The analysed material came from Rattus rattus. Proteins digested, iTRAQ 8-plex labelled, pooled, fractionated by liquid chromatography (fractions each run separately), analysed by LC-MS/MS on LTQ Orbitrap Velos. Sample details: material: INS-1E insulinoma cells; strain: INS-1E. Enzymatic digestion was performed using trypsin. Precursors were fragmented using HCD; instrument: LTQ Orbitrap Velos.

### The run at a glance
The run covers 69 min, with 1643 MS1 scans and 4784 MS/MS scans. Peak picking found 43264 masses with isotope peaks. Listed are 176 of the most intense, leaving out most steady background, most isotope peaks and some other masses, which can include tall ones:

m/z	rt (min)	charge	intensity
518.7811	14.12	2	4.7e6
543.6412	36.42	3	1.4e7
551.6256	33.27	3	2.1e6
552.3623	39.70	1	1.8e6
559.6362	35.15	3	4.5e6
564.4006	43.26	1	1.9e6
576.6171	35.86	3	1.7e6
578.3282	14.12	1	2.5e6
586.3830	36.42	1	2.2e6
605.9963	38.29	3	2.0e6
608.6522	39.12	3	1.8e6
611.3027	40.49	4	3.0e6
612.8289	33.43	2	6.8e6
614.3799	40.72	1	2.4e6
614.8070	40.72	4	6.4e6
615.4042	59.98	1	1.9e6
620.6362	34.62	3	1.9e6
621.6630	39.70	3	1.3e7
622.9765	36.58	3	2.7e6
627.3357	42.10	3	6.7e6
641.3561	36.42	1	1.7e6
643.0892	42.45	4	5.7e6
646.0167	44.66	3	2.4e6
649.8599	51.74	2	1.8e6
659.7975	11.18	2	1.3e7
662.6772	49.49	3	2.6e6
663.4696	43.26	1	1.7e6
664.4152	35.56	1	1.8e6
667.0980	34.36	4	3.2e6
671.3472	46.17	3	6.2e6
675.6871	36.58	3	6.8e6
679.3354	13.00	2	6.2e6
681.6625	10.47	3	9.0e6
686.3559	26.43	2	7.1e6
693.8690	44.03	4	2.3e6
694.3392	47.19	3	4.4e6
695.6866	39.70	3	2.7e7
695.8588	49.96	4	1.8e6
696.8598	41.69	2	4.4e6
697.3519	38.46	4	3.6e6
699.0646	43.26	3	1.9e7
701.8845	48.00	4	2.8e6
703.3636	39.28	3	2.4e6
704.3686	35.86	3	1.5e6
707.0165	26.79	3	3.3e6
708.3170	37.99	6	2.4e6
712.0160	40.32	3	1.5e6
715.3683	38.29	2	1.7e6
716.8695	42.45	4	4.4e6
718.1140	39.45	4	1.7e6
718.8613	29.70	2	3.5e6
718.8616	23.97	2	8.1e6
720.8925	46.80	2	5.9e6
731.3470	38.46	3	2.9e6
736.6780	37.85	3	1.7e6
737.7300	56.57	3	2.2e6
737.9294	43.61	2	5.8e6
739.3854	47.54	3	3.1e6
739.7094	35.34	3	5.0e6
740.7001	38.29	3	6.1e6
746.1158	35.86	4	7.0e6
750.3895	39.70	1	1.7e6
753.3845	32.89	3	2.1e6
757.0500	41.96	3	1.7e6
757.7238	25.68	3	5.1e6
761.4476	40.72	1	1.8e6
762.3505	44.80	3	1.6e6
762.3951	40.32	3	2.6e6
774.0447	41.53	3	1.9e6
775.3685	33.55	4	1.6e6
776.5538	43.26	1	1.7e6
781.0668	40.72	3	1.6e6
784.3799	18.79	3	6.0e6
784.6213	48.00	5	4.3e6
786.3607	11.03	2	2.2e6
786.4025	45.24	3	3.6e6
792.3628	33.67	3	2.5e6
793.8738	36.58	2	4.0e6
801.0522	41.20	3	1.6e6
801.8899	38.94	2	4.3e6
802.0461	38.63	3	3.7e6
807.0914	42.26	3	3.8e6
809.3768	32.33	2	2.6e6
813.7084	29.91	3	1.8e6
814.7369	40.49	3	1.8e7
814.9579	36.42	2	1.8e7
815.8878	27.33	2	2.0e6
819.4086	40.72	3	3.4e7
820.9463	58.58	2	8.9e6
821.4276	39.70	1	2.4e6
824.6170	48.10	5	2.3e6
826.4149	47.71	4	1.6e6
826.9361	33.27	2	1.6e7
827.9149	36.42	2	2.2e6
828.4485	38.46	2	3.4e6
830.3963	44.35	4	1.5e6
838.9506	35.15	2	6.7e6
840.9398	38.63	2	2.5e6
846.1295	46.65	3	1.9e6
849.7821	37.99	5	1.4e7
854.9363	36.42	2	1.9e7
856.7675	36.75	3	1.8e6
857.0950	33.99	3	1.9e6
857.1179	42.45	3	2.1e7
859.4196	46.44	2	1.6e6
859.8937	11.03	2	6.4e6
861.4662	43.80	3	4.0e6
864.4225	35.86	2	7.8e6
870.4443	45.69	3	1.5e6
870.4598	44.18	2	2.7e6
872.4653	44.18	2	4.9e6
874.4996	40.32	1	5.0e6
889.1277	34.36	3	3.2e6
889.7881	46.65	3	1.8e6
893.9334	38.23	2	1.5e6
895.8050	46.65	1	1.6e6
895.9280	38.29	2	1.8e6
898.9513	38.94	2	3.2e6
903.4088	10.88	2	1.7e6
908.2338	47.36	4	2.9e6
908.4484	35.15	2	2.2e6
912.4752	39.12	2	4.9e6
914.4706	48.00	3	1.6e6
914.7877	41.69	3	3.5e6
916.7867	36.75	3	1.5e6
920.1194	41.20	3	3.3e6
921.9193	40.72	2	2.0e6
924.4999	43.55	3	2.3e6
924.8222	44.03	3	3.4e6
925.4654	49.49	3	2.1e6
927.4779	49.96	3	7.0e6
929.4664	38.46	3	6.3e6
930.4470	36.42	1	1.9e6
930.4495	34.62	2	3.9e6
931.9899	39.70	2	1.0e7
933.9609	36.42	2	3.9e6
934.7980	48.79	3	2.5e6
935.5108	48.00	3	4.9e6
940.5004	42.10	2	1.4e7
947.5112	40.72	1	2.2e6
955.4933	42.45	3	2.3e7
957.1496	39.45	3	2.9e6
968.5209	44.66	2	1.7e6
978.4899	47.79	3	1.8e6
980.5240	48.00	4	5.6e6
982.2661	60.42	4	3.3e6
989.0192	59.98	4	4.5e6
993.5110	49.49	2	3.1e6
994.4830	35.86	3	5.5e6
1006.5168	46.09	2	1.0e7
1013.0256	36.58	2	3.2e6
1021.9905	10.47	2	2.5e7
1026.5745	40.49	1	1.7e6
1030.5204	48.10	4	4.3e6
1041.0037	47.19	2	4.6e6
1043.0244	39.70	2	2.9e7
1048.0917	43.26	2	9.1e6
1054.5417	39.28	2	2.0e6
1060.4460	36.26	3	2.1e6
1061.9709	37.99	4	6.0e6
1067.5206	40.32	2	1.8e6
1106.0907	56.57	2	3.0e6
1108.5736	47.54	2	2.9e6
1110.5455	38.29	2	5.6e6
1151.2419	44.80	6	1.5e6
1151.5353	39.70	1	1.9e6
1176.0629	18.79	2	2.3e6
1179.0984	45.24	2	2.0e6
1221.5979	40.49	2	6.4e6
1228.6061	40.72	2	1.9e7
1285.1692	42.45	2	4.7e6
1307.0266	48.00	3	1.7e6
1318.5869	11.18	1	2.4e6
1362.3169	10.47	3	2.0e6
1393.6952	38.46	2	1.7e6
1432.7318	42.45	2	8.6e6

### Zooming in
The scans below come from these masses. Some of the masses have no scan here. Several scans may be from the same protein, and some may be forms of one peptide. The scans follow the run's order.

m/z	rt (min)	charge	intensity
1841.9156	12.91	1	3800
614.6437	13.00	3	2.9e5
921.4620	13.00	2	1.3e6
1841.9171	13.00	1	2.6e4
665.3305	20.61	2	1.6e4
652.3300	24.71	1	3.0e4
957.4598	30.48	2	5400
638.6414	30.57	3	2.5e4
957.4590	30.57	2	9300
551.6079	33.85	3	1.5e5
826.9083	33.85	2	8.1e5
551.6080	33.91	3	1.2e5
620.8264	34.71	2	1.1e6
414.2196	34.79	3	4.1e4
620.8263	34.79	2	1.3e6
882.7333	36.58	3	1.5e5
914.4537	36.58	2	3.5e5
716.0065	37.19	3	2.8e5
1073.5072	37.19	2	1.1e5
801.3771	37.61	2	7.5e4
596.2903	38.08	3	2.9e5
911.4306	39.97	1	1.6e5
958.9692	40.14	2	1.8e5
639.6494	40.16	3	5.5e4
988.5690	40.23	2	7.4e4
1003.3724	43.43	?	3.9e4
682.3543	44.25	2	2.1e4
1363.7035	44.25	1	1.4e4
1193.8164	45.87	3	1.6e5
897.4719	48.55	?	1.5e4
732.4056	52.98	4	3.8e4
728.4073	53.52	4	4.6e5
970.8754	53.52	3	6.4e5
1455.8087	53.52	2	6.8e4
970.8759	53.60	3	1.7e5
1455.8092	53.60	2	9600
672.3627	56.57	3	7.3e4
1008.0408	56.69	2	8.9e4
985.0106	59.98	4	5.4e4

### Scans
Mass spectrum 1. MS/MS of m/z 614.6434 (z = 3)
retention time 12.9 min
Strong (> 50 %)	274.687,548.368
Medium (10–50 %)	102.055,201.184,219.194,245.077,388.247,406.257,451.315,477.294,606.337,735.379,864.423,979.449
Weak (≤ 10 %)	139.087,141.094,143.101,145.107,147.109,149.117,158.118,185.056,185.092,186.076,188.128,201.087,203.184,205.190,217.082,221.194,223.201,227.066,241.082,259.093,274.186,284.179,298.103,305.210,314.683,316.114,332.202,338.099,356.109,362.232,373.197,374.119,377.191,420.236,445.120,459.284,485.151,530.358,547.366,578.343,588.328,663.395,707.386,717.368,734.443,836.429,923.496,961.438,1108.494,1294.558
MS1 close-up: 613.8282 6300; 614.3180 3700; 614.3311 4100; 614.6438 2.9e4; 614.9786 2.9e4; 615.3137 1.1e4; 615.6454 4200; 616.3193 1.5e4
Top candidate: [iTRAQ8plex]-TAEEEDEADPK[iTRAQ8plex]
Estimated probability: 99%
Explained peaks: 102.055 is imm E, 201.087 is internal-AE, 217.082 is internal-ED-CO, 227.066 is internal-ED-H2O, 241.082 is internal-EE-H2O, 245.077 is internal-ED, 259.093 is internal-EE, 274.687 is y2(2+), 298.103 is internal-DEA-H2O, 305.210 is whole tag, 316.114 is internal-DEA, 332.202 is y3(2+), 356.109 is internal-EED-H2O, 374.119 is internal-EED, 406.257 is b1, 451.315 is y1, 459.284 is b2-H2O, 477.294 is b2, 530.358 is y2-H2O, 548.368 is y2, 578.343 is a3, 588.328 is b3-H2O, 606.337 is b3, 663.395 is y3, 707.386 is a4, 717.368 is b4-H2O, 735.379 is b4, 836.429 is a5, 864.423 is b5, 961.438 is b6-H2O, 979.449 is b6, 1108.494 is b7, 1294.558 is b9

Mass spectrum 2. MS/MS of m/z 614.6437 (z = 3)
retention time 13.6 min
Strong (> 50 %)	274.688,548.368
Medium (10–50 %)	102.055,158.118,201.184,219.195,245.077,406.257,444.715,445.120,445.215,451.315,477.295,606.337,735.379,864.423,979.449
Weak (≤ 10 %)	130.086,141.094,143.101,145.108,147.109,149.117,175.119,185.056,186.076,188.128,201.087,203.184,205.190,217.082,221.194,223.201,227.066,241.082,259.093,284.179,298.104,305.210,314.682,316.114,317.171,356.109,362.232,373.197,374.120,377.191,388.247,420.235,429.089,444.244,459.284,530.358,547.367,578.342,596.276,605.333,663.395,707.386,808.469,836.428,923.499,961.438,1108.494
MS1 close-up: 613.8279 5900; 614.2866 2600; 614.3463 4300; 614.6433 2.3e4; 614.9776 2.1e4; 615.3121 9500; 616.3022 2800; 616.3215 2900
The same precursor as scan 1. The peaks in common include that scan's b4, b5, b6, b7, y1, y2, y2(2+) and y3.
Top candidate: [iTRAQ8plex]-TAEEEDEADPK[iTRAQ8plex]
Estimated probability: 99%
Explained peaks: 102.055 is imm E, 201.087 is internal-AE, 217.082 is internal-ED-CO, 227.066 is internal-ED-H2O, 241.082 is internal-EE-H2O, 245.077 is internal-ED, 259.093 is internal-EE, 274.688 is y2(2+), 298.104 is internal-DEA-H2O, 305.210 is whole tag, 316.114 is internal-DEA, 356.109 is internal-EED-H2O, 374.120 is internal-EED, 406.257 is b1, 451.315 is y1, 459.284 is b2-H2O, 477.295 is b2, 530.358 is y2-H2O, 548.368 is y2, 578.342 is a3, 606.337 is b3, 663.395 is y3, 707.386 is a4, 735.379 is b4, 836.428 is a5, 864.423 is b5, 961.438 is b6-H2O, 979.449 is b6, 1108.494 is b7

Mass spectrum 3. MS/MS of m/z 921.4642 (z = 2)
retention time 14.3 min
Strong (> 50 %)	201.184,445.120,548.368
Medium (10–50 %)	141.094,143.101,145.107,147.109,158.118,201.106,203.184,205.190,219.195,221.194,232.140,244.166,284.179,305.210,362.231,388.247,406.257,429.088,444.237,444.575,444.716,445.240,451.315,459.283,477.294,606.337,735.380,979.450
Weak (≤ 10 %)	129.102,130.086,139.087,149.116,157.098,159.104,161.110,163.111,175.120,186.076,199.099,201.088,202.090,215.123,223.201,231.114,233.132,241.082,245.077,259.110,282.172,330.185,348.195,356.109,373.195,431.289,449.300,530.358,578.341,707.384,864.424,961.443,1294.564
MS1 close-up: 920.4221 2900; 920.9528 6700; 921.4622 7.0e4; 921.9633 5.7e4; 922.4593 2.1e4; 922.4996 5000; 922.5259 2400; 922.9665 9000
The same neutral mass as scan 2, at another charge. Recurring here: scan 2's b1, b2, b3, b4, b5, b6, y1 and y2.
Top candidate: [iTRAQ8plex]-TAEEEDEADPK[iTRAQ8plex]
Estimated probability: 99%
Explained peaks: 305.210 is whole tag, 406.257 is b1, 449.300 is a2, 451.315 is y1, 459.283 is b2-H2O, 477.294 is b2, 530.358 is y2-H2O, 548.368 is y2, 578.341 is a3, 606.337 is b3, 707.384 is a4, 735.380 is b4, 864.424 is b5, 961.443 is b6-H2O, 979.450 is b6, 1294.564 is b9

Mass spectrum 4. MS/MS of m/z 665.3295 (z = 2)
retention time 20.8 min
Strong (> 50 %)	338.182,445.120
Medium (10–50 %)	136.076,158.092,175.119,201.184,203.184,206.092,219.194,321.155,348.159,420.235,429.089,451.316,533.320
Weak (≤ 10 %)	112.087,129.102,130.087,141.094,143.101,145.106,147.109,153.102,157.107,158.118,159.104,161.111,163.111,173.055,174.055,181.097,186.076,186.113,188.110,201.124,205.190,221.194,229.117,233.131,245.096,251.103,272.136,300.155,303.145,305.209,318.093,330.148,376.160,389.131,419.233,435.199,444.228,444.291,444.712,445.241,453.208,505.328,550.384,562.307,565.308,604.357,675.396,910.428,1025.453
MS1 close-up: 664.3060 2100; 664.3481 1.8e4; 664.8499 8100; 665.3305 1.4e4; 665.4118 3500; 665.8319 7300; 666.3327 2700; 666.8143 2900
Top candidate: [iTRAQ8plex]-DLAASDDYR
Estimated probability: 99%
Explained peaks: 112.087 is imm R-NH3, 136.076 is imm Y, 157.107 is y1-H2O, 158.092 is y1-NH3, 175.119 is y1, 305.209 is whole tag, 318.093 is internal-SDD, 321.155 is y2-NH3, 338.182 is y2, 389.131 is internal-ASDD, 420.235 is b1, 435.199 is y3-H2O, 453.208 is y3, 505.328 is a2, 533.320 is b2, 604.357 is b3, 675.396 is b4, 910.428 is y8

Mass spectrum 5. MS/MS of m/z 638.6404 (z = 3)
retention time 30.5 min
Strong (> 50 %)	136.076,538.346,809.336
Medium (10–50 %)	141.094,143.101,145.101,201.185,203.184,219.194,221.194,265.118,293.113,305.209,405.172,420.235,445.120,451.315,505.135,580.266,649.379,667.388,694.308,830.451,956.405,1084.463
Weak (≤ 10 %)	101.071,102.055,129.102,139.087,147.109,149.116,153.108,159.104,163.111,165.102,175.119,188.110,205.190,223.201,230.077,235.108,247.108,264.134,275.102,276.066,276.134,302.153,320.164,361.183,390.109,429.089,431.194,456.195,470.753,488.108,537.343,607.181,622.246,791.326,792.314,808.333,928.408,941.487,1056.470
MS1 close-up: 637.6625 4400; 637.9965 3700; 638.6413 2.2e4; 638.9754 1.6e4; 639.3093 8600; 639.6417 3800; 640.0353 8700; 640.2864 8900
Top candidate: [iTRAQ8plex]-N[Deamidated]C[Carbamidomethyl]NDFQYESK[iTRAQ8plex]
Estimated probability: 99%
Explained peaks: 101.071 is imm Q, 102.055 is imm E, 136.076 is imm Y, 230.077 is internal-ND, 265.118 is internal-YE-CO, 275.102 is internal-YE-H2O, 276.134 is internal-FQ, 293.113 is internal-YE, 305.209 is whole tag, 390.109 is internal-C[Carbamidomethyl]ND, 420.235 is b1, 451.315 is y1, 470.753 is y5-H2O(2+), 538.346 is y2, 580.266 is b2, 649.379 is y3-H2O, 667.388 is y3, 694.308 is b3, 791.326 is b4-H2O, 792.314 is b4-NH3, 809.336 is b4, 830.451 is y4, 928.408 is a5, 941.487 is y5-NH3, 956.405 is b5, 1056.470 is a6, 1084.463 is b6

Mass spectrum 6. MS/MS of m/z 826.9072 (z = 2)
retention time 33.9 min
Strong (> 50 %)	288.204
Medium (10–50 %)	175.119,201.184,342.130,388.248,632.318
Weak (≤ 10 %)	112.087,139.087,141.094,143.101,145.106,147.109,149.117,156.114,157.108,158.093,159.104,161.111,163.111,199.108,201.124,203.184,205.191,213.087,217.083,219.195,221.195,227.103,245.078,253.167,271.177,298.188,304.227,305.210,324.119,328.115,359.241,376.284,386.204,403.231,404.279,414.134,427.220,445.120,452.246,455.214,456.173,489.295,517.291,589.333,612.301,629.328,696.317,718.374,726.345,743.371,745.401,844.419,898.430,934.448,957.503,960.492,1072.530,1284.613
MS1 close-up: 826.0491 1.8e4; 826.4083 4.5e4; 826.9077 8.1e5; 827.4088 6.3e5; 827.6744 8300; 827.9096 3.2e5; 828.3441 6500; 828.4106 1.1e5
Top candidate: [iTRAQ8plex]-M[Oxidation]EDLTNPEDIR
Estimated probability: 99%
Explained peaks: 112.087 is imm R-NH3, 157.108 is y1-H2O, 158.093 is y1-NH3, 175.119 is y1, 199.108 is internal-PE-CO, 217.083 is internal-ED-CO, 227.103 is internal-PE, 245.078 is internal-ED, 271.177 is y2-NH3, 288.204 is y2, 305.210 is whole tag, 324.119 is internal-PED-H2O, 342.130 is internal-PED, 386.204 is y3-NH3, 403.231 is y3, 452.246 is b1, 455.214 is internal-PEDI, 456.173 is internal-NPED, 517.291 is b2-CH4SO, 612.301 is y5-NH3, 629.328 is y5, 632.318 is b3-CH4SO, 696.317 is b3, 726.345 is y6-NH3, 743.371 is y6, 745.401 is b4-CH4SO, 844.419 is y7, 957.503 is y8, 960.492 is b6-CH4SO, 1072.530 is y9
Probable second peptide in the scan: [iTRAQ8plex]-VVTDTDETELAR (2+), giving 359.241 is y3, 589.333 is y5, 718.374 is y6, 934.448 is y8

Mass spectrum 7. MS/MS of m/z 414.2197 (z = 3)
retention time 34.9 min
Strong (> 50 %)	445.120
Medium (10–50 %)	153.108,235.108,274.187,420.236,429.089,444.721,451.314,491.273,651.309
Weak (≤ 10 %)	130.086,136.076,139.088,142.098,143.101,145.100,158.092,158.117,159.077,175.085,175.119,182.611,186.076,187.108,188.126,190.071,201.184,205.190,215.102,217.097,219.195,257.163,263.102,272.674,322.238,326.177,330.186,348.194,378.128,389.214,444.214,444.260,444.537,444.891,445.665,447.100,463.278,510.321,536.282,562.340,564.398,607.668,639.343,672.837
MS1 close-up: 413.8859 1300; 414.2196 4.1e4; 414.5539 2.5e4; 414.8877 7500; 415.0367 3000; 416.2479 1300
Top candidate: [iTRAQ8plex]-DAVDFDVR
Estimated probability: 99%
Explained peaks: 158.092 is y1-NH3, 175.119 is y1, 257.163 is y2-NH3, 274.187 is y2, 378.128 is internal-DFD, 389.214 is y3, 420.236 is b1, 463.278 is a2, 491.273 is b2, 536.282 is y4, 651.309 is y5

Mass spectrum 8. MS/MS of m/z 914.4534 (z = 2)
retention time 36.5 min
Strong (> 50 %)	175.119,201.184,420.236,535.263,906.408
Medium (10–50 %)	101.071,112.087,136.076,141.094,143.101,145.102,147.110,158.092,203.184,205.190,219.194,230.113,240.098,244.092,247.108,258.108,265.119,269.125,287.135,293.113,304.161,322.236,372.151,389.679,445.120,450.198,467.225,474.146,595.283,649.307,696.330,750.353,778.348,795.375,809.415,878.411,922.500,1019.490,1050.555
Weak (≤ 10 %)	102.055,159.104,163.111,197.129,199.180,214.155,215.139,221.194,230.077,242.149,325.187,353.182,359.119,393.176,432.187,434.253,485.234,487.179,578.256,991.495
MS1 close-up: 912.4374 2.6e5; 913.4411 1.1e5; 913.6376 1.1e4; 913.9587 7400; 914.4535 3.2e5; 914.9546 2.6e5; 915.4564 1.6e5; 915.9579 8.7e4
Top candidate: [iTRAQ8plex]-DDNEQLITQYER
Estimated probability: 99%
Explained peaks: 101.071 is imm Q, 102.055 is imm E, 112.087 is imm R-NH3, 136.076 is imm Y, 158.092 is y1-NH3, 175.119 is y1, 197.129 is internal-IT-H2O, 214.155 is internal-QL-CO, 215.139 is internal-IT, 230.077 is internal-DN, 230.113 is internal-TQ, 240.098 is internal-EQ-H2O, 242.149 is internal-QL, 244.092 is internal-NE, 258.108 is internal-EQ, 265.119 is internal-YE-CO, 287.135 is y2-NH3, 293.113 is internal-YE, 304.161 is y2, 359.119 is internal-DNE, 372.151 is internal-NEQ, 393.176 is internal-TQY, 420.236 is b1, 450.198 is y3-NH3, 467.225 is y3, 485.234 is internal-NEQL, 487.179 is internal-DNEQ, 535.263 is b2, 578.256 is y4-NH3, 595.283 is y4, 649.307 is b3, 696.330 is y5, 750.353 is a4, 778.348 is b4, 809.415 is y6, 878.411 is a5, 906.408 is b5, 922.500 is y7, 991.495 is a6, 1019.490 is b6, 1050.555 is y8

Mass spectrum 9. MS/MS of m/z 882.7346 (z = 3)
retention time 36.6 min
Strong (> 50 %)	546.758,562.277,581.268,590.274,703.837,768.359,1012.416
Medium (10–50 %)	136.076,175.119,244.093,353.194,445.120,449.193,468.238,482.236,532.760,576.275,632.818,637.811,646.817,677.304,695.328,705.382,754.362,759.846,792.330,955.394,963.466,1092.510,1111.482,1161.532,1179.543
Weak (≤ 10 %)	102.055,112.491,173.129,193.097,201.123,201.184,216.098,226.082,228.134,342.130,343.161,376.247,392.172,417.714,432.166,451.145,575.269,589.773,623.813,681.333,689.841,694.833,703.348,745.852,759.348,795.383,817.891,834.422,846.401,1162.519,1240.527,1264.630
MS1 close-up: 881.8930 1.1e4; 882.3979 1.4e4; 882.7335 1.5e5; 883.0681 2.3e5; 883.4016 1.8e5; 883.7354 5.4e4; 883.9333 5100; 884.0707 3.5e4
Top candidate: [iTRAQ8plex]-REDEEESLNEVGYDDIGGC[Carbamidomethyl]R
Estimated probability: 99%
Explained peaks: 102.055 is imm E, 136.076 is imm Y, 173.129 is internal-SL-CO, 175.119 is y1, 201.123 is internal-SL, 216.098 is internal-NE-CO, 226.082 is internal-NE-H2O, 228.134 is internal-LN, 244.093 is internal-NE, 343.161 is internal-NEV, 353.194 is b3(2+), 392.172 is y3, 417.714 is b4(2+), 432.166 is y4-NH3, 449.193 is y4, 451.145 is internal-GYDD, 482.236 is b5(2+), 546.758 is b6(2+), 562.277 is y5, 581.268 is b7-H2O(2+), 590.274 is b7(2+), 637.811 is b8-H2O(2+), 646.817 is b8(2+), 677.304 is y6, 694.833 is b9-H2O(2+), 695.328 is b9-NH3(2+), 703.837 is b9(2+), 705.382 is b3, 759.348 is b10-H2O(2+), 759.846 is b10-NH3(2+), 768.359 is b10(2+), 792.330 is y7, 817.891 is b11(2+), 834.422 is b4, 846.401 is b12(2+), 955.394 is y8, 963.466 is b5, 1012.416 is y9, 1092.510 is b6, 1111.482 is y10, 1161.532 is b7-H2O, 1162.519 is b7-NH3, 1179.543 is b7, 1240.527 is y11

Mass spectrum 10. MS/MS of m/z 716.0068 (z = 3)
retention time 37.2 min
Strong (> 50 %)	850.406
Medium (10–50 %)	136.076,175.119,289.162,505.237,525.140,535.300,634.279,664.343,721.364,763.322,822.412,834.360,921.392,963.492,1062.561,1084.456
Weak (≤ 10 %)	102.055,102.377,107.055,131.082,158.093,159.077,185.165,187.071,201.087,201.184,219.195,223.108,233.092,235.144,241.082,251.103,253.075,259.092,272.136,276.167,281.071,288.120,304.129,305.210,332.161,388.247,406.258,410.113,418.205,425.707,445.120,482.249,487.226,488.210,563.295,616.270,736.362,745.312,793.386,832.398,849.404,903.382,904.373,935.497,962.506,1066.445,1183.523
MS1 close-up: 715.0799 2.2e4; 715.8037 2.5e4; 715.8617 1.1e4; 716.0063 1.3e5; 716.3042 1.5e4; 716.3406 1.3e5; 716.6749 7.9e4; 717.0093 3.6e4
Top candidate: [iTRAQ8plex]-TEEGEIVYSAEESENR
Estimated probability: 99%
Explained peaks: 102.055 is imm E, 131.082 is internal-SA-CO, 136.076 is imm Y, 158.093 is y1-NH3, 159.077 is internal-SA, 175.119 is y1, 187.071 is internal-EG, 201.087 is internal-AE, 223.108 is internal-YS-CO, 233.092 is internal-YS-H2O, 241.082 is internal-EE-H2O, 251.103 is internal-YS, 259.092 is internal-EE, 272.136 is y2-NH3, 288.120 is internal-SAE, 289.162 is y2, 305.210 is whole tag, 406.258 is b1, 418.205 is y3, 487.226 is y4-H2O, 488.210 is y4-NH3, 505.237 is y4, 535.300 is b2, 616.270 is y5-H2O, 634.279 is y5, 664.343 is b3, 721.364 is b4, 745.312 is y6-H2O, 763.322 is y6, 822.412 is a5, 832.398 is b5-H2O, 834.360 is y7, 850.406 is b5, 903.382 is y8-H2O, 904.373 is y8-NH3, 921.392 is y8, 935.497 is a6, 963.492 is b6, 1062.561 is b7, 1066.445 is y9-H2O, 1084.456 is y9, 1183.523 is y10

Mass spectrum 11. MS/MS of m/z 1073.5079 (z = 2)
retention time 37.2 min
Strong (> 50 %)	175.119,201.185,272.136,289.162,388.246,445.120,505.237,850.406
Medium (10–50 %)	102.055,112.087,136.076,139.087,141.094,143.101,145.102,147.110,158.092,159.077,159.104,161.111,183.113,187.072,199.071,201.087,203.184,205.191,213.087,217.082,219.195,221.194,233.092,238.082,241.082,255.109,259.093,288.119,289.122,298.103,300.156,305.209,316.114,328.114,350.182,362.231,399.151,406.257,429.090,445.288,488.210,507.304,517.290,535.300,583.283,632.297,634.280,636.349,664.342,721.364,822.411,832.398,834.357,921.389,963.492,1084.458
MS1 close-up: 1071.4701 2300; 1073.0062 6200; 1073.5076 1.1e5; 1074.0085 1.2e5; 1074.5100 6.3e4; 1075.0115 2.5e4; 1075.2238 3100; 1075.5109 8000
Same neutral mass as scan 10, in a different charge state and at about the same time. Recurring here: that scan's b6, y1, y2, y4, y5, y7, y8 and y9.
Top candidate: [iTRAQ8plex]-TEEGEIVYSAEESENR
Estimated probability: 99%
Explained peaks: 102.055 is imm E, 112.087 is imm R-NH3, 136.076 is imm Y, 158.092 is y1-NH3, 159.077 is internal-SA, 175.119 is y1, 187.072 is internal-EG, 199.071 is internal-ES-H2O, 201.087 is internal-AE, 217.082 is internal-ES, 241.082 is internal-EE-H2O, 259.093 is internal-EE, 272.136 is y2-NH3, 288.119 is internal-SAE, 289.162 is y2, 298.103 is internal-EEG-H2O, 300.156 is internal-GEI, 305.209 is whole tag, 316.114 is internal-EEG, 406.257 is b1, 488.210 is y4-NH3, 505.237 is y4, 507.304 is a2, 517.290 is b2-H2O, 535.300 is b2, 634.280 is y5, 636.349 is a3, 664.342 is b3, 721.364 is b4, 822.411 is a5, 832.398 is b5-H2O, 834.357 is y7, 850.406 is b5, 921.389 is y8, 963.492 is b6, 1084.458 is y9

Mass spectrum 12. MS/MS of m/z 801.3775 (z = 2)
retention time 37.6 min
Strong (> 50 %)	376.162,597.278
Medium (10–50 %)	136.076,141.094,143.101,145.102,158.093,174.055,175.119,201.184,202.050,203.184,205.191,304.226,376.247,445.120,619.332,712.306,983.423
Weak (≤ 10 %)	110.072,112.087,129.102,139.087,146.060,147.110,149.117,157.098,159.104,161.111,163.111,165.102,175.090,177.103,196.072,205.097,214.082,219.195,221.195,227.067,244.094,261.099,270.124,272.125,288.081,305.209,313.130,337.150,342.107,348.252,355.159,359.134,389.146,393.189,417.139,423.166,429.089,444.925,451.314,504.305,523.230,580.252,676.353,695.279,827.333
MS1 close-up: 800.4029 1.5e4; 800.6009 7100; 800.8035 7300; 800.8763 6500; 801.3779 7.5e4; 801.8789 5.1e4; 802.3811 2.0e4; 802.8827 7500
Top candidate: [iTRAQ8plex]-AQDGVDDGFW[Dioxidation]R
Estimated probability: 90%
Explained peaks: 112.087 is imm R-NH3, 129.102 is internal-GV-CO, 157.098 is internal-GV, 158.093 is y1-NH3, 175.119 is y1, 177.103 is internal-GF-CO, 205.097 is internal-GF, 244.094 is internal-QD, 272.125 is internal-DGV, 288.081 is internal-DDG, 305.209 is whole tag, 348.252 is a1, 376.162 is y2-NH3, 376.247 is b1, 393.189 is y2, 423.166 is internal-GFW[Dioxidation], 504.305 is b2, 523.230 is y3-NH3, 580.252 is y4-NH3, 597.278 is y4, 619.332 is b3, 676.353 is b4, 695.279 is y5-NH3, 712.306 is y5, 827.333 is y6, 983.423 is y8

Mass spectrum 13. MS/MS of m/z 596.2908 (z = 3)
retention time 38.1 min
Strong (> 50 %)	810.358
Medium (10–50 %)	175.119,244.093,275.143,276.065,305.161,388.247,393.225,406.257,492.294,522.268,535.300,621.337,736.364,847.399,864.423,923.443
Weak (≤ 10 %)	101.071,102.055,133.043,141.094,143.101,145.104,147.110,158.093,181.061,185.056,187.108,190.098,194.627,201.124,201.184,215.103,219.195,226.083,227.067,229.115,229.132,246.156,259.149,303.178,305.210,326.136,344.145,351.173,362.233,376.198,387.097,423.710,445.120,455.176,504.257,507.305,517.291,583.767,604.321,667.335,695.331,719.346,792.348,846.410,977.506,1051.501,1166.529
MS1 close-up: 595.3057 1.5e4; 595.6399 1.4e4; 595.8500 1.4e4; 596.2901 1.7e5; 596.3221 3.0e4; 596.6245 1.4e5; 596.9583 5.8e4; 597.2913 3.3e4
Top candidate: [iTRAQ8plex]-TEC[Carbamidomethyl]DIQDVEFAR
Estimated probability: 99%
Explained peaks: 101.071 is imm Q, 102.055 is imm E, 133.043 is imm C(cam), 158.093 is y1-NH3, 175.119 is y1, 187.108 is internal-DV-CO, 201.124 is internal-DI-CO, 215.103 is internal-DV, 229.115 is internal-DI, 229.132 is y2-NH3, 244.093 is internal-QD, 246.156 is y2, 276.065 is internal-C[Carbamidomethyl]D, 305.210 is whole tag, 326.136 is internal-DVE-H2O, 344.145 is internal-DVE, 376.198 is y3-NH3, 393.225 is y3, 406.257 is b1, 423.710 is y7-H2O(2+), 504.257 is y4-H2O, 507.305 is a2, 517.291 is b2-H2O, 522.268 is y4, 535.300 is b2, 621.337 is y5, 667.335 is a3, 695.331 is b3, 736.364 is y6, 792.348 is b4-H2O, 810.358 is b4, 846.410 is y7-H2O, 847.399 is y7-NH3, 864.423 is y7, 923.443 is b5, 977.506 is y8, 1051.501 is b6, 1166.529 is b7

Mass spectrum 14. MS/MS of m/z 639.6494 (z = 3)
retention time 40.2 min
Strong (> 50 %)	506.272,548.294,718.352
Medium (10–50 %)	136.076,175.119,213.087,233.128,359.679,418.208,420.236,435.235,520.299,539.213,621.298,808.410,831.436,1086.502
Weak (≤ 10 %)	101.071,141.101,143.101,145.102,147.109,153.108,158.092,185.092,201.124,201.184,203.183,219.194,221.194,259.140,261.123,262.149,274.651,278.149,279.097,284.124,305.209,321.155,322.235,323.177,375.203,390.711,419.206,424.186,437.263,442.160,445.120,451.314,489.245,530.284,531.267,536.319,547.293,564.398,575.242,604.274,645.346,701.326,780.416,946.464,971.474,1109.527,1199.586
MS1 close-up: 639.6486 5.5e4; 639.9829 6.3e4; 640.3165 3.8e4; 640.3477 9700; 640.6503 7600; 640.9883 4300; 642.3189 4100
Top candidate: [iTRAQ8plex]-DQPYYDIPDAPYR
Estimated probability: 99%
Explained peaks: 101.071 is imm Q, 136.076 is imm Y, 158.092 is y1-NH3, 175.119 is y1, 185.092 is internal-PD-CO, 213.087 is internal-PD, 233.128 is internal-PY-CO, 261.123 is internal-PY, 279.097 is internal-YD, 284.124 is internal-PDA, 305.209 is whole tag, 321.155 is y2-NH3, 359.679 is y6(2+), 418.208 is y3-NH3, 419.206 is y3-NH3+i, 420.236 is b1, 424.186 is internal-PYY, 435.235 is y3, 442.160 is internal-YYD, 489.245 is y4-NH3, 506.272 is y4, 520.299 is a2, 530.284 is b2-H2O, 531.267 is b2-NH3, 539.213 is internal-PYYD, 548.294 is b2, 604.274 is y5-NH3, 621.298 is y5, 645.346 is b3, 701.326 is y6-NH3, 718.352 is y6, 780.416 is a4, 808.410 is b4, 831.436 is y7, 946.464 is y8, 971.474 is b5, 1086.502 is b6, 1109.527 is y9, 1199.586 is b7

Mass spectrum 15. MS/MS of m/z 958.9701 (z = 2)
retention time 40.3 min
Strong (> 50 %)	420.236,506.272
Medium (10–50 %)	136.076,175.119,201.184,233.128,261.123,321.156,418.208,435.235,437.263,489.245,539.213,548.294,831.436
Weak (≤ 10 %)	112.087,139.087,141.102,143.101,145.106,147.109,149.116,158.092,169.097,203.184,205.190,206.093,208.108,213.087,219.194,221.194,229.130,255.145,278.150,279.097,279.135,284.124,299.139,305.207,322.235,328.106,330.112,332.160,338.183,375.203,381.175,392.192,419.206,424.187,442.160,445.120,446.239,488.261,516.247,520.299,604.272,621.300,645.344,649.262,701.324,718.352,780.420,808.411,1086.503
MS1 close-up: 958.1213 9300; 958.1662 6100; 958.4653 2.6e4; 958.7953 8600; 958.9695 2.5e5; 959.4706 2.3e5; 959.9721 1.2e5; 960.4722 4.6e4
Same neutral mass as scan 14, in a different charge state and at about the same time. Recurring here: scan 14's b4, b6, y1, y3, y4, y5, y6 and y7.
Top candidate: [iTRAQ8plex]-DQPYYDIPDAPYR
Estimated probability: 99%
Explained peaks: 112.087 is imm R-NH3, 136.076 is imm Y, 141.102 is internal-AP-CO, 158.092 is y1-NH3, 169.097 is internal-AP, 175.119 is y1, 213.087 is internal-PD, 233.128 is internal-PY-CO, 261.123 is internal-PY, 279.097 is internal-YD, 284.124 is internal-PDA, 305.207 is whole tag, 321.156 is y2-NH3, 332.160 is internal-APY, 338.183 is y2, 381.175 is internal-PDAP, 418.208 is y3-NH3, 419.206 is y3-NH3+i, 420.236 is b1, 424.187 is internal-PYY, 435.235 is y3, 442.160 is internal-YYD, 488.261 is y4-H2O, 489.245 is y4-NH3, 506.272 is y4, 520.299 is a2, 539.213 is internal-PYYD, 548.294 is b2, 604.272 is y5-NH3, 621.300 is y5, 645.344 is b3, 701.324 is y6-NH3, 718.352 is y6, 780.420 is a4, 808.411 is b4, 831.436 is y7, 1086.503 is b6

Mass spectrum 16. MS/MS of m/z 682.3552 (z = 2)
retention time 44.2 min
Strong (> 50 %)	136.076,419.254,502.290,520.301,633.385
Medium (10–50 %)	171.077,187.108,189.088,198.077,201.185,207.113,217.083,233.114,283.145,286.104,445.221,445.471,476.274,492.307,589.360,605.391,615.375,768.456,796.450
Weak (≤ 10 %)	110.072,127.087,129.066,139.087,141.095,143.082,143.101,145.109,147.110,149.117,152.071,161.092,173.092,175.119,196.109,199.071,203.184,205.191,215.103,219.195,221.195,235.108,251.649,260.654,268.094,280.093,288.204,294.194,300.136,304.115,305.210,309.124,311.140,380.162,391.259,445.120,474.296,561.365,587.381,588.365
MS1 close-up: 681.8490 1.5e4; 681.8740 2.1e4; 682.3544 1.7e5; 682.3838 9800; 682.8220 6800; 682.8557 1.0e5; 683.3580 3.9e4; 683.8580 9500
Top candidate: [iTRAQ8plex]-NTLYFSTDV
Estimated probability: 99%
Explained peaks: 136.076 is imm Y, 161.092 is internal-ST-CO, 171.077 is internal-ST-H2O, 189.088 is internal-ST, 199.071 is internal-TD-H2O, 207.113 is internal-FS-CO, 215.103 is y2-H2O, 217.083 is internal-TD, 233.114 is y2, 235.108 is internal-FS, 283.145 is internal-YF-CO, 286.104 is internal-STD-H2O, 304.115 is internal-STD, 305.210 is whole tag, 311.140 is internal-YF, 391.259 is a1, 419.254 is b1, 492.307 is a2, 502.290 is b2-H2O, 520.301 is b2, 605.391 is a3, 615.375 is b3-H2O, 633.385 is b3, 768.456 is a4, 796.450 is b4

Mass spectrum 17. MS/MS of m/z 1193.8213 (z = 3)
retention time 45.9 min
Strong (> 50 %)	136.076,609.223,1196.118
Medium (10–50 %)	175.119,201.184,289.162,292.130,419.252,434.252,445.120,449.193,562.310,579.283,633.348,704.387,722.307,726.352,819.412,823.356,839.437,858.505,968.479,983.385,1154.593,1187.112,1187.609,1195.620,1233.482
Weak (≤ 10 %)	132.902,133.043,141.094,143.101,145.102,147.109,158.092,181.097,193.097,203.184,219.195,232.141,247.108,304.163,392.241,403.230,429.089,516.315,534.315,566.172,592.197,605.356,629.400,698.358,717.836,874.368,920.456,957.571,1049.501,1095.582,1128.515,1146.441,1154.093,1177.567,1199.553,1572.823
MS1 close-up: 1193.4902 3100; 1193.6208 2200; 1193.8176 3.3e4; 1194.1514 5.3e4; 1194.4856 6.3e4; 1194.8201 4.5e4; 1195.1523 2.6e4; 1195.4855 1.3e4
Top candidate: [iTRAQ8plex]-NC[Carbamidomethyl]FLEC[Carbamidomethyl]AYQYDDDGYQSYC[Carbamidomethyl]TIC[Carbamidomethyl]C[Carbamidomethyl]GGR
Estimated probability: 99%
Explained peaks: 133.043 is imm C(cam), 136.076 is imm Y, 158.092 is y1-NH3, 175.119 is y1, 232.141 is y2, 289.162 is y3, 419.252 is b1, 449.193 is y4, 579.283 is b2, 592.197 is y5-NH3, 609.223 is y5, 698.358 is a3, 722.307 is y6, 726.352 is b3, 823.356 is y7, 839.437 is b4, 968.479 is b5, 983.385 is y8, 1128.515 is b6, 1146.441 is y9, 1199.553 is b7, 1233.482 is y10

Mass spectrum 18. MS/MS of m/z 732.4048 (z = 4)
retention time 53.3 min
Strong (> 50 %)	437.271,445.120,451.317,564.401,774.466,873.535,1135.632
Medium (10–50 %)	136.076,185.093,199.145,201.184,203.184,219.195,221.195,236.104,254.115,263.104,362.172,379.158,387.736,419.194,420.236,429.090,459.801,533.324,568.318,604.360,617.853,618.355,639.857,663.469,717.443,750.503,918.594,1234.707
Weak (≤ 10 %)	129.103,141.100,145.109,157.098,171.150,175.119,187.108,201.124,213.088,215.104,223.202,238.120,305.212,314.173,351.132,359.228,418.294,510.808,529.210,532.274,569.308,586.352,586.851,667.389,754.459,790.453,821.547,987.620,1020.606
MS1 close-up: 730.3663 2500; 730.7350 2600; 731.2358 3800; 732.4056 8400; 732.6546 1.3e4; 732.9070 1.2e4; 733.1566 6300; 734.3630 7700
Top candidate: unknown

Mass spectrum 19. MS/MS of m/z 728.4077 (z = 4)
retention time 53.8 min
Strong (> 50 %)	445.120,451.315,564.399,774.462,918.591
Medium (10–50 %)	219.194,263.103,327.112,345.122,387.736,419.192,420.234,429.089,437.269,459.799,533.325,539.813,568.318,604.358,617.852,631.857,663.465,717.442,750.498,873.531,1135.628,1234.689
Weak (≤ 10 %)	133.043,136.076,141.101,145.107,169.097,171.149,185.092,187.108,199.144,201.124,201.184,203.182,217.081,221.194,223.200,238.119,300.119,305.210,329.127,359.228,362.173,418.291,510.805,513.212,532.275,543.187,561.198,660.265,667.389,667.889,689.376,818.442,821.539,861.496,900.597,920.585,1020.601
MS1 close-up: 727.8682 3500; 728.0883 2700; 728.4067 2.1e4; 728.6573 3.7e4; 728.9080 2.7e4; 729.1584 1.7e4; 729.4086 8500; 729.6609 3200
Top candidate: [iTRAQ8plex]-DIALGVFDVVVTDPSC[Carbamidomethyl]PASVLK[iTRAQ8plex]
Estimated probability: 99%
Explained peaks: 133.043 is imm C(cam), 141.101 is internal-PA-CO, 169.097 is internal-PA, 171.149 is internal-VV-CO, 185.092 is internal-PS, 187.108 is internal-SV, 199.144 is internal-VV, 201.124 is internal-VT, 217.081 is internal-TD, 263.103 is internal-FD, 300.119 is internal-DPS, 305.210 is whole tag, 327.112 is internal-PSC[Carbamidomethyl]-H2O, 329.127 is internal-C[Carbamidomethyl]PA, 345.122 is internal-PSC[Carbamidomethyl], 362.173 is internal-VFD, 419.192 is internal-GVFD, 420.234 is b1, 451.315 is y1, 459.799 is y6(2+), 513.212 is internal-PSC[Carbamidomethyl]PA, 533.325 is b2, 539.813 is y7(2+), 564.399 is y2, 604.358 is b3, 631.857 is y9(2+), 663.465 is y3, 689.376 is y10(2+), 717.442 is b4, 750.498 is y4, 774.462 is b5, 821.539 is y5, 873.531 is b6, 918.591 is y6, 1020.601 is b7, 1135.628 is b8, 1234.689 is b9

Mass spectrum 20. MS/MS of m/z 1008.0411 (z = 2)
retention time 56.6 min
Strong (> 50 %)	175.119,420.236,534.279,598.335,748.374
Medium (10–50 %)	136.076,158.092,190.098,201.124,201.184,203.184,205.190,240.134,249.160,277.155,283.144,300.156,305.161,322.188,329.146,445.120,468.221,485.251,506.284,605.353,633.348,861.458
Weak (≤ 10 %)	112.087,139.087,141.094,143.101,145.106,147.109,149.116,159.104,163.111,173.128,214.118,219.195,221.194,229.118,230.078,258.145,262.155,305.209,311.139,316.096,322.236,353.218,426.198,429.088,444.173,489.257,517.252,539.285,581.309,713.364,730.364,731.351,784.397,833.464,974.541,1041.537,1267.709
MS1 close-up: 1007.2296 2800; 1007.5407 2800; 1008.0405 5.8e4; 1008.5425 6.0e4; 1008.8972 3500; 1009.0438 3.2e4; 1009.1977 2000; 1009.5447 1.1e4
Top candidate: [iTRAQ8plex]-DNVDLLGSLADLYFR
Estimated probability: 99%
Explained peaks: 112.087 is imm R-NH3, 136.076 is imm Y, 158.092 is y1-NH3, 173.128 is internal-SL-CO, 175.119 is y1, 201.124 is internal-SL, 214.118 is internal-NV, 229.118 is internal-DL, 240.134 is internal-LGS-H2O, 249.160 is internal-LY-CO, 258.145 is internal-LGS, 277.155 is internal-LY, 283.144 is internal-YF-CO, 300.156 is internal-LAD, 305.161 is y2-NH3, 305.209 is whole tag, 311.139 is internal-YF, 322.188 is y2, 329.146 is internal-NVD, 420.236 is b1, 468.221 is y3-NH3, 485.251 is y3, 506.284 is a2, 517.252 is b2-NH3, 534.279 is b2, 581.309 is y4-NH3, 598.335 is y4, 605.353 is a3, 633.348 is b3, 713.364 is y5, 730.364 is b4-H2O, 731.351 is b4-NH3, 748.374 is b4, 784.397 is y6, 833.464 is a5, 861.458 is b5, 974.541 is b6, 1041.537 is y9, 1267.709 is y11

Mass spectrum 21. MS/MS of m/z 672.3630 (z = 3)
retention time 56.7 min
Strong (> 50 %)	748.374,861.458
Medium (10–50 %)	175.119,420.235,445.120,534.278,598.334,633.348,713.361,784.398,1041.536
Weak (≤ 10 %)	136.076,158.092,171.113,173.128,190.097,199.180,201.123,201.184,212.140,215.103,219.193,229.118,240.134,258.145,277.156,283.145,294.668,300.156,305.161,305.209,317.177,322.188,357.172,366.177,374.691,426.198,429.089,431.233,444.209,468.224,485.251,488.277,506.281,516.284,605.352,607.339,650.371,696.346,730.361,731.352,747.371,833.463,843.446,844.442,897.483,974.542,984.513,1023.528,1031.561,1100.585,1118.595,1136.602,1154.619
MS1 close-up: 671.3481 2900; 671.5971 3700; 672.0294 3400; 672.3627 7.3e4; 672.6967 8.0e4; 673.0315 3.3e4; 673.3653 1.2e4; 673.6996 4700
The same neutral mass as scan 20, in a different charge state and at about the same time. The peaks in common include that scan's b6, y1, y2, y3, y4, y5, y6 and y9.
Top candidate: [iTRAQ8plex]-DNVDLLGSLADLYFR
Estimated probability: 99%
Explained peaks: 136.076 is imm Y, 158.092 is y1-NH3, 171.113 is internal-LG, 173.128 is internal-SL-CO, 175.119 is y1, 201.123 is internal-SL, 215.103 is internal-VD, 229.118 is internal-DL, 240.134 is internal-LGS-H2O, 258.145 is internal-LGS, 277.156 is internal-LY, 300.156 is internal-LAD, 305.161 is y2-NH3, 305.209 is whole tag, 322.188 is y2, 420.235 is b1, 468.224 is y3-NH3, 485.251 is y3, 506.281 is a2, 534.278 is b2, 598.334 is y4, 605.352 is a3, 633.348 is b3, 713.361 is y5, 730.361 is b4-H2O, 731.352 is b4-NH3, 748.374 is b4, 784.398 is y6, 833.463 is a5, 843.446 is b5-H2O, 844.442 is b5-NH3, 861.458 is b5, 897.483 is y7, 974.542 is b6, 984.513 is y8, 1023.528 is y9-H2O, 1031.561 is b7, 1041.536 is y9, 1100.585 is b8-H2O, 1118.595 is b8, 1136.602 is y10-H2O, 1154.619 is y10

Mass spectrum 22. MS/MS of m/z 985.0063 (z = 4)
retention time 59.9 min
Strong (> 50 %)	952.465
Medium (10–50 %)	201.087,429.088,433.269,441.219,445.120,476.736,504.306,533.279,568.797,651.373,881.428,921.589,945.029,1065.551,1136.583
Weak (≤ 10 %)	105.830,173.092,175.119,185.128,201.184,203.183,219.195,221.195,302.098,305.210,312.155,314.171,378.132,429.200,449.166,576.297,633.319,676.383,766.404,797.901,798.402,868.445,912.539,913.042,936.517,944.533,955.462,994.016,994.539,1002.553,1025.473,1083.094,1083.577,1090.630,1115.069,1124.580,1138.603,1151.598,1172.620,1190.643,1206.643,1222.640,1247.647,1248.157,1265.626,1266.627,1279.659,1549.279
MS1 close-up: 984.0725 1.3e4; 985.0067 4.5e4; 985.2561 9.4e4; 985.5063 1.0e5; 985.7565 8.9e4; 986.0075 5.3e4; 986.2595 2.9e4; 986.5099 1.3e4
Top candidate: [iTRAQ8plex]-QAFDDAIAELDTLNEDSYK[iTRAQ8plex]DSTLIMQLLR
Estimated probability: 90%
Explained peaks: 173.092 is internal-AE-CO, 175.119 is y1, 185.128 is internal-AI, 201.087 is internal-AE, 302.098 is internal-DDA, 305.210 is whole tag, 314.171 is internal-IAE, 378.132 is internal-FDD, 429.200 is internal-AELD, 433.269 is b1, 449.166 is internal-AFDD, 504.306 is b2, 651.373 is b3, 766.404 is b4, 881.428 is b5, 936.517 is y13(2+), 952.465 is b6, 1065.551 is b7, 1136.583 is b8, 1172.620 is y10-NH3, 1222.640 is y18(2+), 1265.626 is b9, 1266.627 is b9+i

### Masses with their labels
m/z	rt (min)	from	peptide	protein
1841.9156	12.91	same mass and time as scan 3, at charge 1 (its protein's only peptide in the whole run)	[iTRAQ8plex]-TAEEEDEADPK[iTRAQ8plex]	Ptms (rests on one peptide)
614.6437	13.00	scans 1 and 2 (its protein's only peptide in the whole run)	[iTRAQ8plex]-TAEEEDEADPK[iTRAQ8plex]	Ptms (rests on one peptide)
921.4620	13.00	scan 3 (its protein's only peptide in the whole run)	[iTRAQ8plex]-TAEEEDEADPK[iTRAQ8plex]	Ptms (rests on one peptide)
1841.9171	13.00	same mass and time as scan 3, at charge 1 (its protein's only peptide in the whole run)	[iTRAQ8plex]-TAEEEDEADPK[iTRAQ8plex]	Ptms (rests on one peptide)
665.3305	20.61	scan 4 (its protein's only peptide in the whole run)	[iTRAQ8plex]-DLAASDDYR	Dnttip1 (rests on one peptide)
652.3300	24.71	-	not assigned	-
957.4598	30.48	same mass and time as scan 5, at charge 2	[iTRAQ8plex]-N[Deamidated]C[Carbamidomethyl]NDFQYESK[iTRAQ8plex]	Ywhah
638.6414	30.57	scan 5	[iTRAQ8plex]-N[Deamidated]C[Carbamidomethyl]NDFQYESK[iTRAQ8plex]	Ywhah
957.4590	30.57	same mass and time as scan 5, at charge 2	[iTRAQ8plex]-N[Deamidated]C[Carbamidomethyl]NDFQYESK[iTRAQ8plex]	Ywhah
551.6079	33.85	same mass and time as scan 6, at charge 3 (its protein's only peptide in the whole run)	[iTRAQ8plex]-M[Oxidation]EDLTNPEDIR	Bms1 (rests on one peptide)
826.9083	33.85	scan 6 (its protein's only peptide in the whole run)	[iTRAQ8plex]-M[Oxidation]EDLTNPEDIR	Bms1 (rests on one peptide)
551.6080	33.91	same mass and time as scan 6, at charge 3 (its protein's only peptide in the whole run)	[iTRAQ8plex]-M[Oxidation]EDLTNPEDIR	Bms1 (rests on one peptide)
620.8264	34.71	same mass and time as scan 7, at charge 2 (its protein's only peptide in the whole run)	[iTRAQ8plex]-DAVDFDVR	Arfgef1 (rests on one peptide)
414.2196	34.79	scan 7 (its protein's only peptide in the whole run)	[iTRAQ8plex]-DAVDFDVR	Arfgef1 (rests on one peptide)
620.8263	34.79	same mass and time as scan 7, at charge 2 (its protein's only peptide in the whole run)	[iTRAQ8plex]-DAVDFDVR	Arfgef1 (rests on one peptide)
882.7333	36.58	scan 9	[iTRAQ8plex]-REDEEESLNEVGYDDIGGC[Carbamidomethyl]R	Vcp
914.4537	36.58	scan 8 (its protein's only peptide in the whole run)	[iTRAQ8plex]-DDNEQLITQYER	Spag9 (rests on one peptide)
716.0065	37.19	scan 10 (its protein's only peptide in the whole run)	[iTRAQ8plex]-TEEGEIVYSAEESENR	Hnrnpll (rests on one peptide)
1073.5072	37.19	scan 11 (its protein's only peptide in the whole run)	[iTRAQ8plex]-TEEGEIVYSAEESENR	Hnrnpll (rests on one peptide)
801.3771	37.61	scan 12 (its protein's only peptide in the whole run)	[iTRAQ8plex]-AQDGVDDGFW[Dioxidation]R	Fchsd1 (rests on one peptide)
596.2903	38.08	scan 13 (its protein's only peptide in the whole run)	[iTRAQ8plex]-TEC[Carbamidomethyl]DIQDVEFAR	Coro7 (rests on one peptide)
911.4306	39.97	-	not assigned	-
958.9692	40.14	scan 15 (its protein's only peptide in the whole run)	[iTRAQ8plex]-DQPYYDIPDAPYR	Pi4ka (rests on one peptide)
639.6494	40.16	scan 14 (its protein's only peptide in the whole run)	[iTRAQ8plex]-DQPYYDIPDAPYR	Pi4ka (rests on one peptide)
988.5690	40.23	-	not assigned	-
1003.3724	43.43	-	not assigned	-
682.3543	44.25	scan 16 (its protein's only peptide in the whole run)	[iTRAQ8plex]-NTLYFSTDV	Abr (rests on one peptide)
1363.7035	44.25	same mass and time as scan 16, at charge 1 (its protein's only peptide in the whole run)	[iTRAQ8plex]-NTLYFSTDV	Abr (rests on one peptide)
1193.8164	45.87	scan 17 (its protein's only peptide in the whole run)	[iTRAQ8plex]-NC[Carbamidomethyl]FLEC[Carbamidomethyl]AYQYDDDGYQSYC[Carbamidomethyl]TIC[Carbamidomethyl]C[Carbamidomethyl]GGR	Dnmt3a (rests on one peptide)
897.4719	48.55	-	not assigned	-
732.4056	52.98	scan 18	not assigned	-
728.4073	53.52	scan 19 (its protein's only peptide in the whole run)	[iTRAQ8plex]-DIALGVFDVVVTDPSC[Carbamidomethyl]PASVLK[iTRAQ8plex]	Tp53bp1 (rests on one peptide)
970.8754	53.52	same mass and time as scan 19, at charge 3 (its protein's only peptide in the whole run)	[iTRAQ8plex]-DIALGVFDVVVTDPSC[Carbamidomethyl]PASVLK[iTRAQ8plex]	Tp53bp1 (rests on one peptide)
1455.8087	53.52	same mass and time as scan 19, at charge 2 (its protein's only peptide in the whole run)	[iTRAQ8plex]-DIALGVFDVVVTDPSC[Carbamidomethyl]PASVLK[iTRAQ8plex]	Tp53bp1 (rests on one peptide)
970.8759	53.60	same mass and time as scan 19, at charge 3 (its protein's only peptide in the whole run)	[iTRAQ8plex]-DIALGVFDVVVTDPSC[Carbamidomethyl]PASVLK[iTRAQ8plex]	Tp53bp1 (rests on one peptide)
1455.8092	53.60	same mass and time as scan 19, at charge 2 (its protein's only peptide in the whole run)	[iTRAQ8plex]-DIALGVFDVVVTDPSC[Carbamidomethyl]PASVLK[iTRAQ8plex]	Tp53bp1 (rests on one peptide)
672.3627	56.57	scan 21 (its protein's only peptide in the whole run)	[iTRAQ8plex]-DNVDLLGSLADLYFR	Anapc7 (rests on one peptide)
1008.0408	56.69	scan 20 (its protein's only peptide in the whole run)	[iTRAQ8plex]-DNVDLLGSLADLYFR	Anapc7 (rests on one peptide)
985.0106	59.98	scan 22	[iTRAQ8plex]-QAFDDAIAELDTLNEDSYK[iTRAQ8plex]DSTLIMQLLR	Ywhah

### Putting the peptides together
- Scans 5 and 22: 2 peptides of 14-3-3 protein eta (Ywhah, P68511, Rattus norvegicus). These scans cover residues 111-120 and 199-227 of its 246 residues.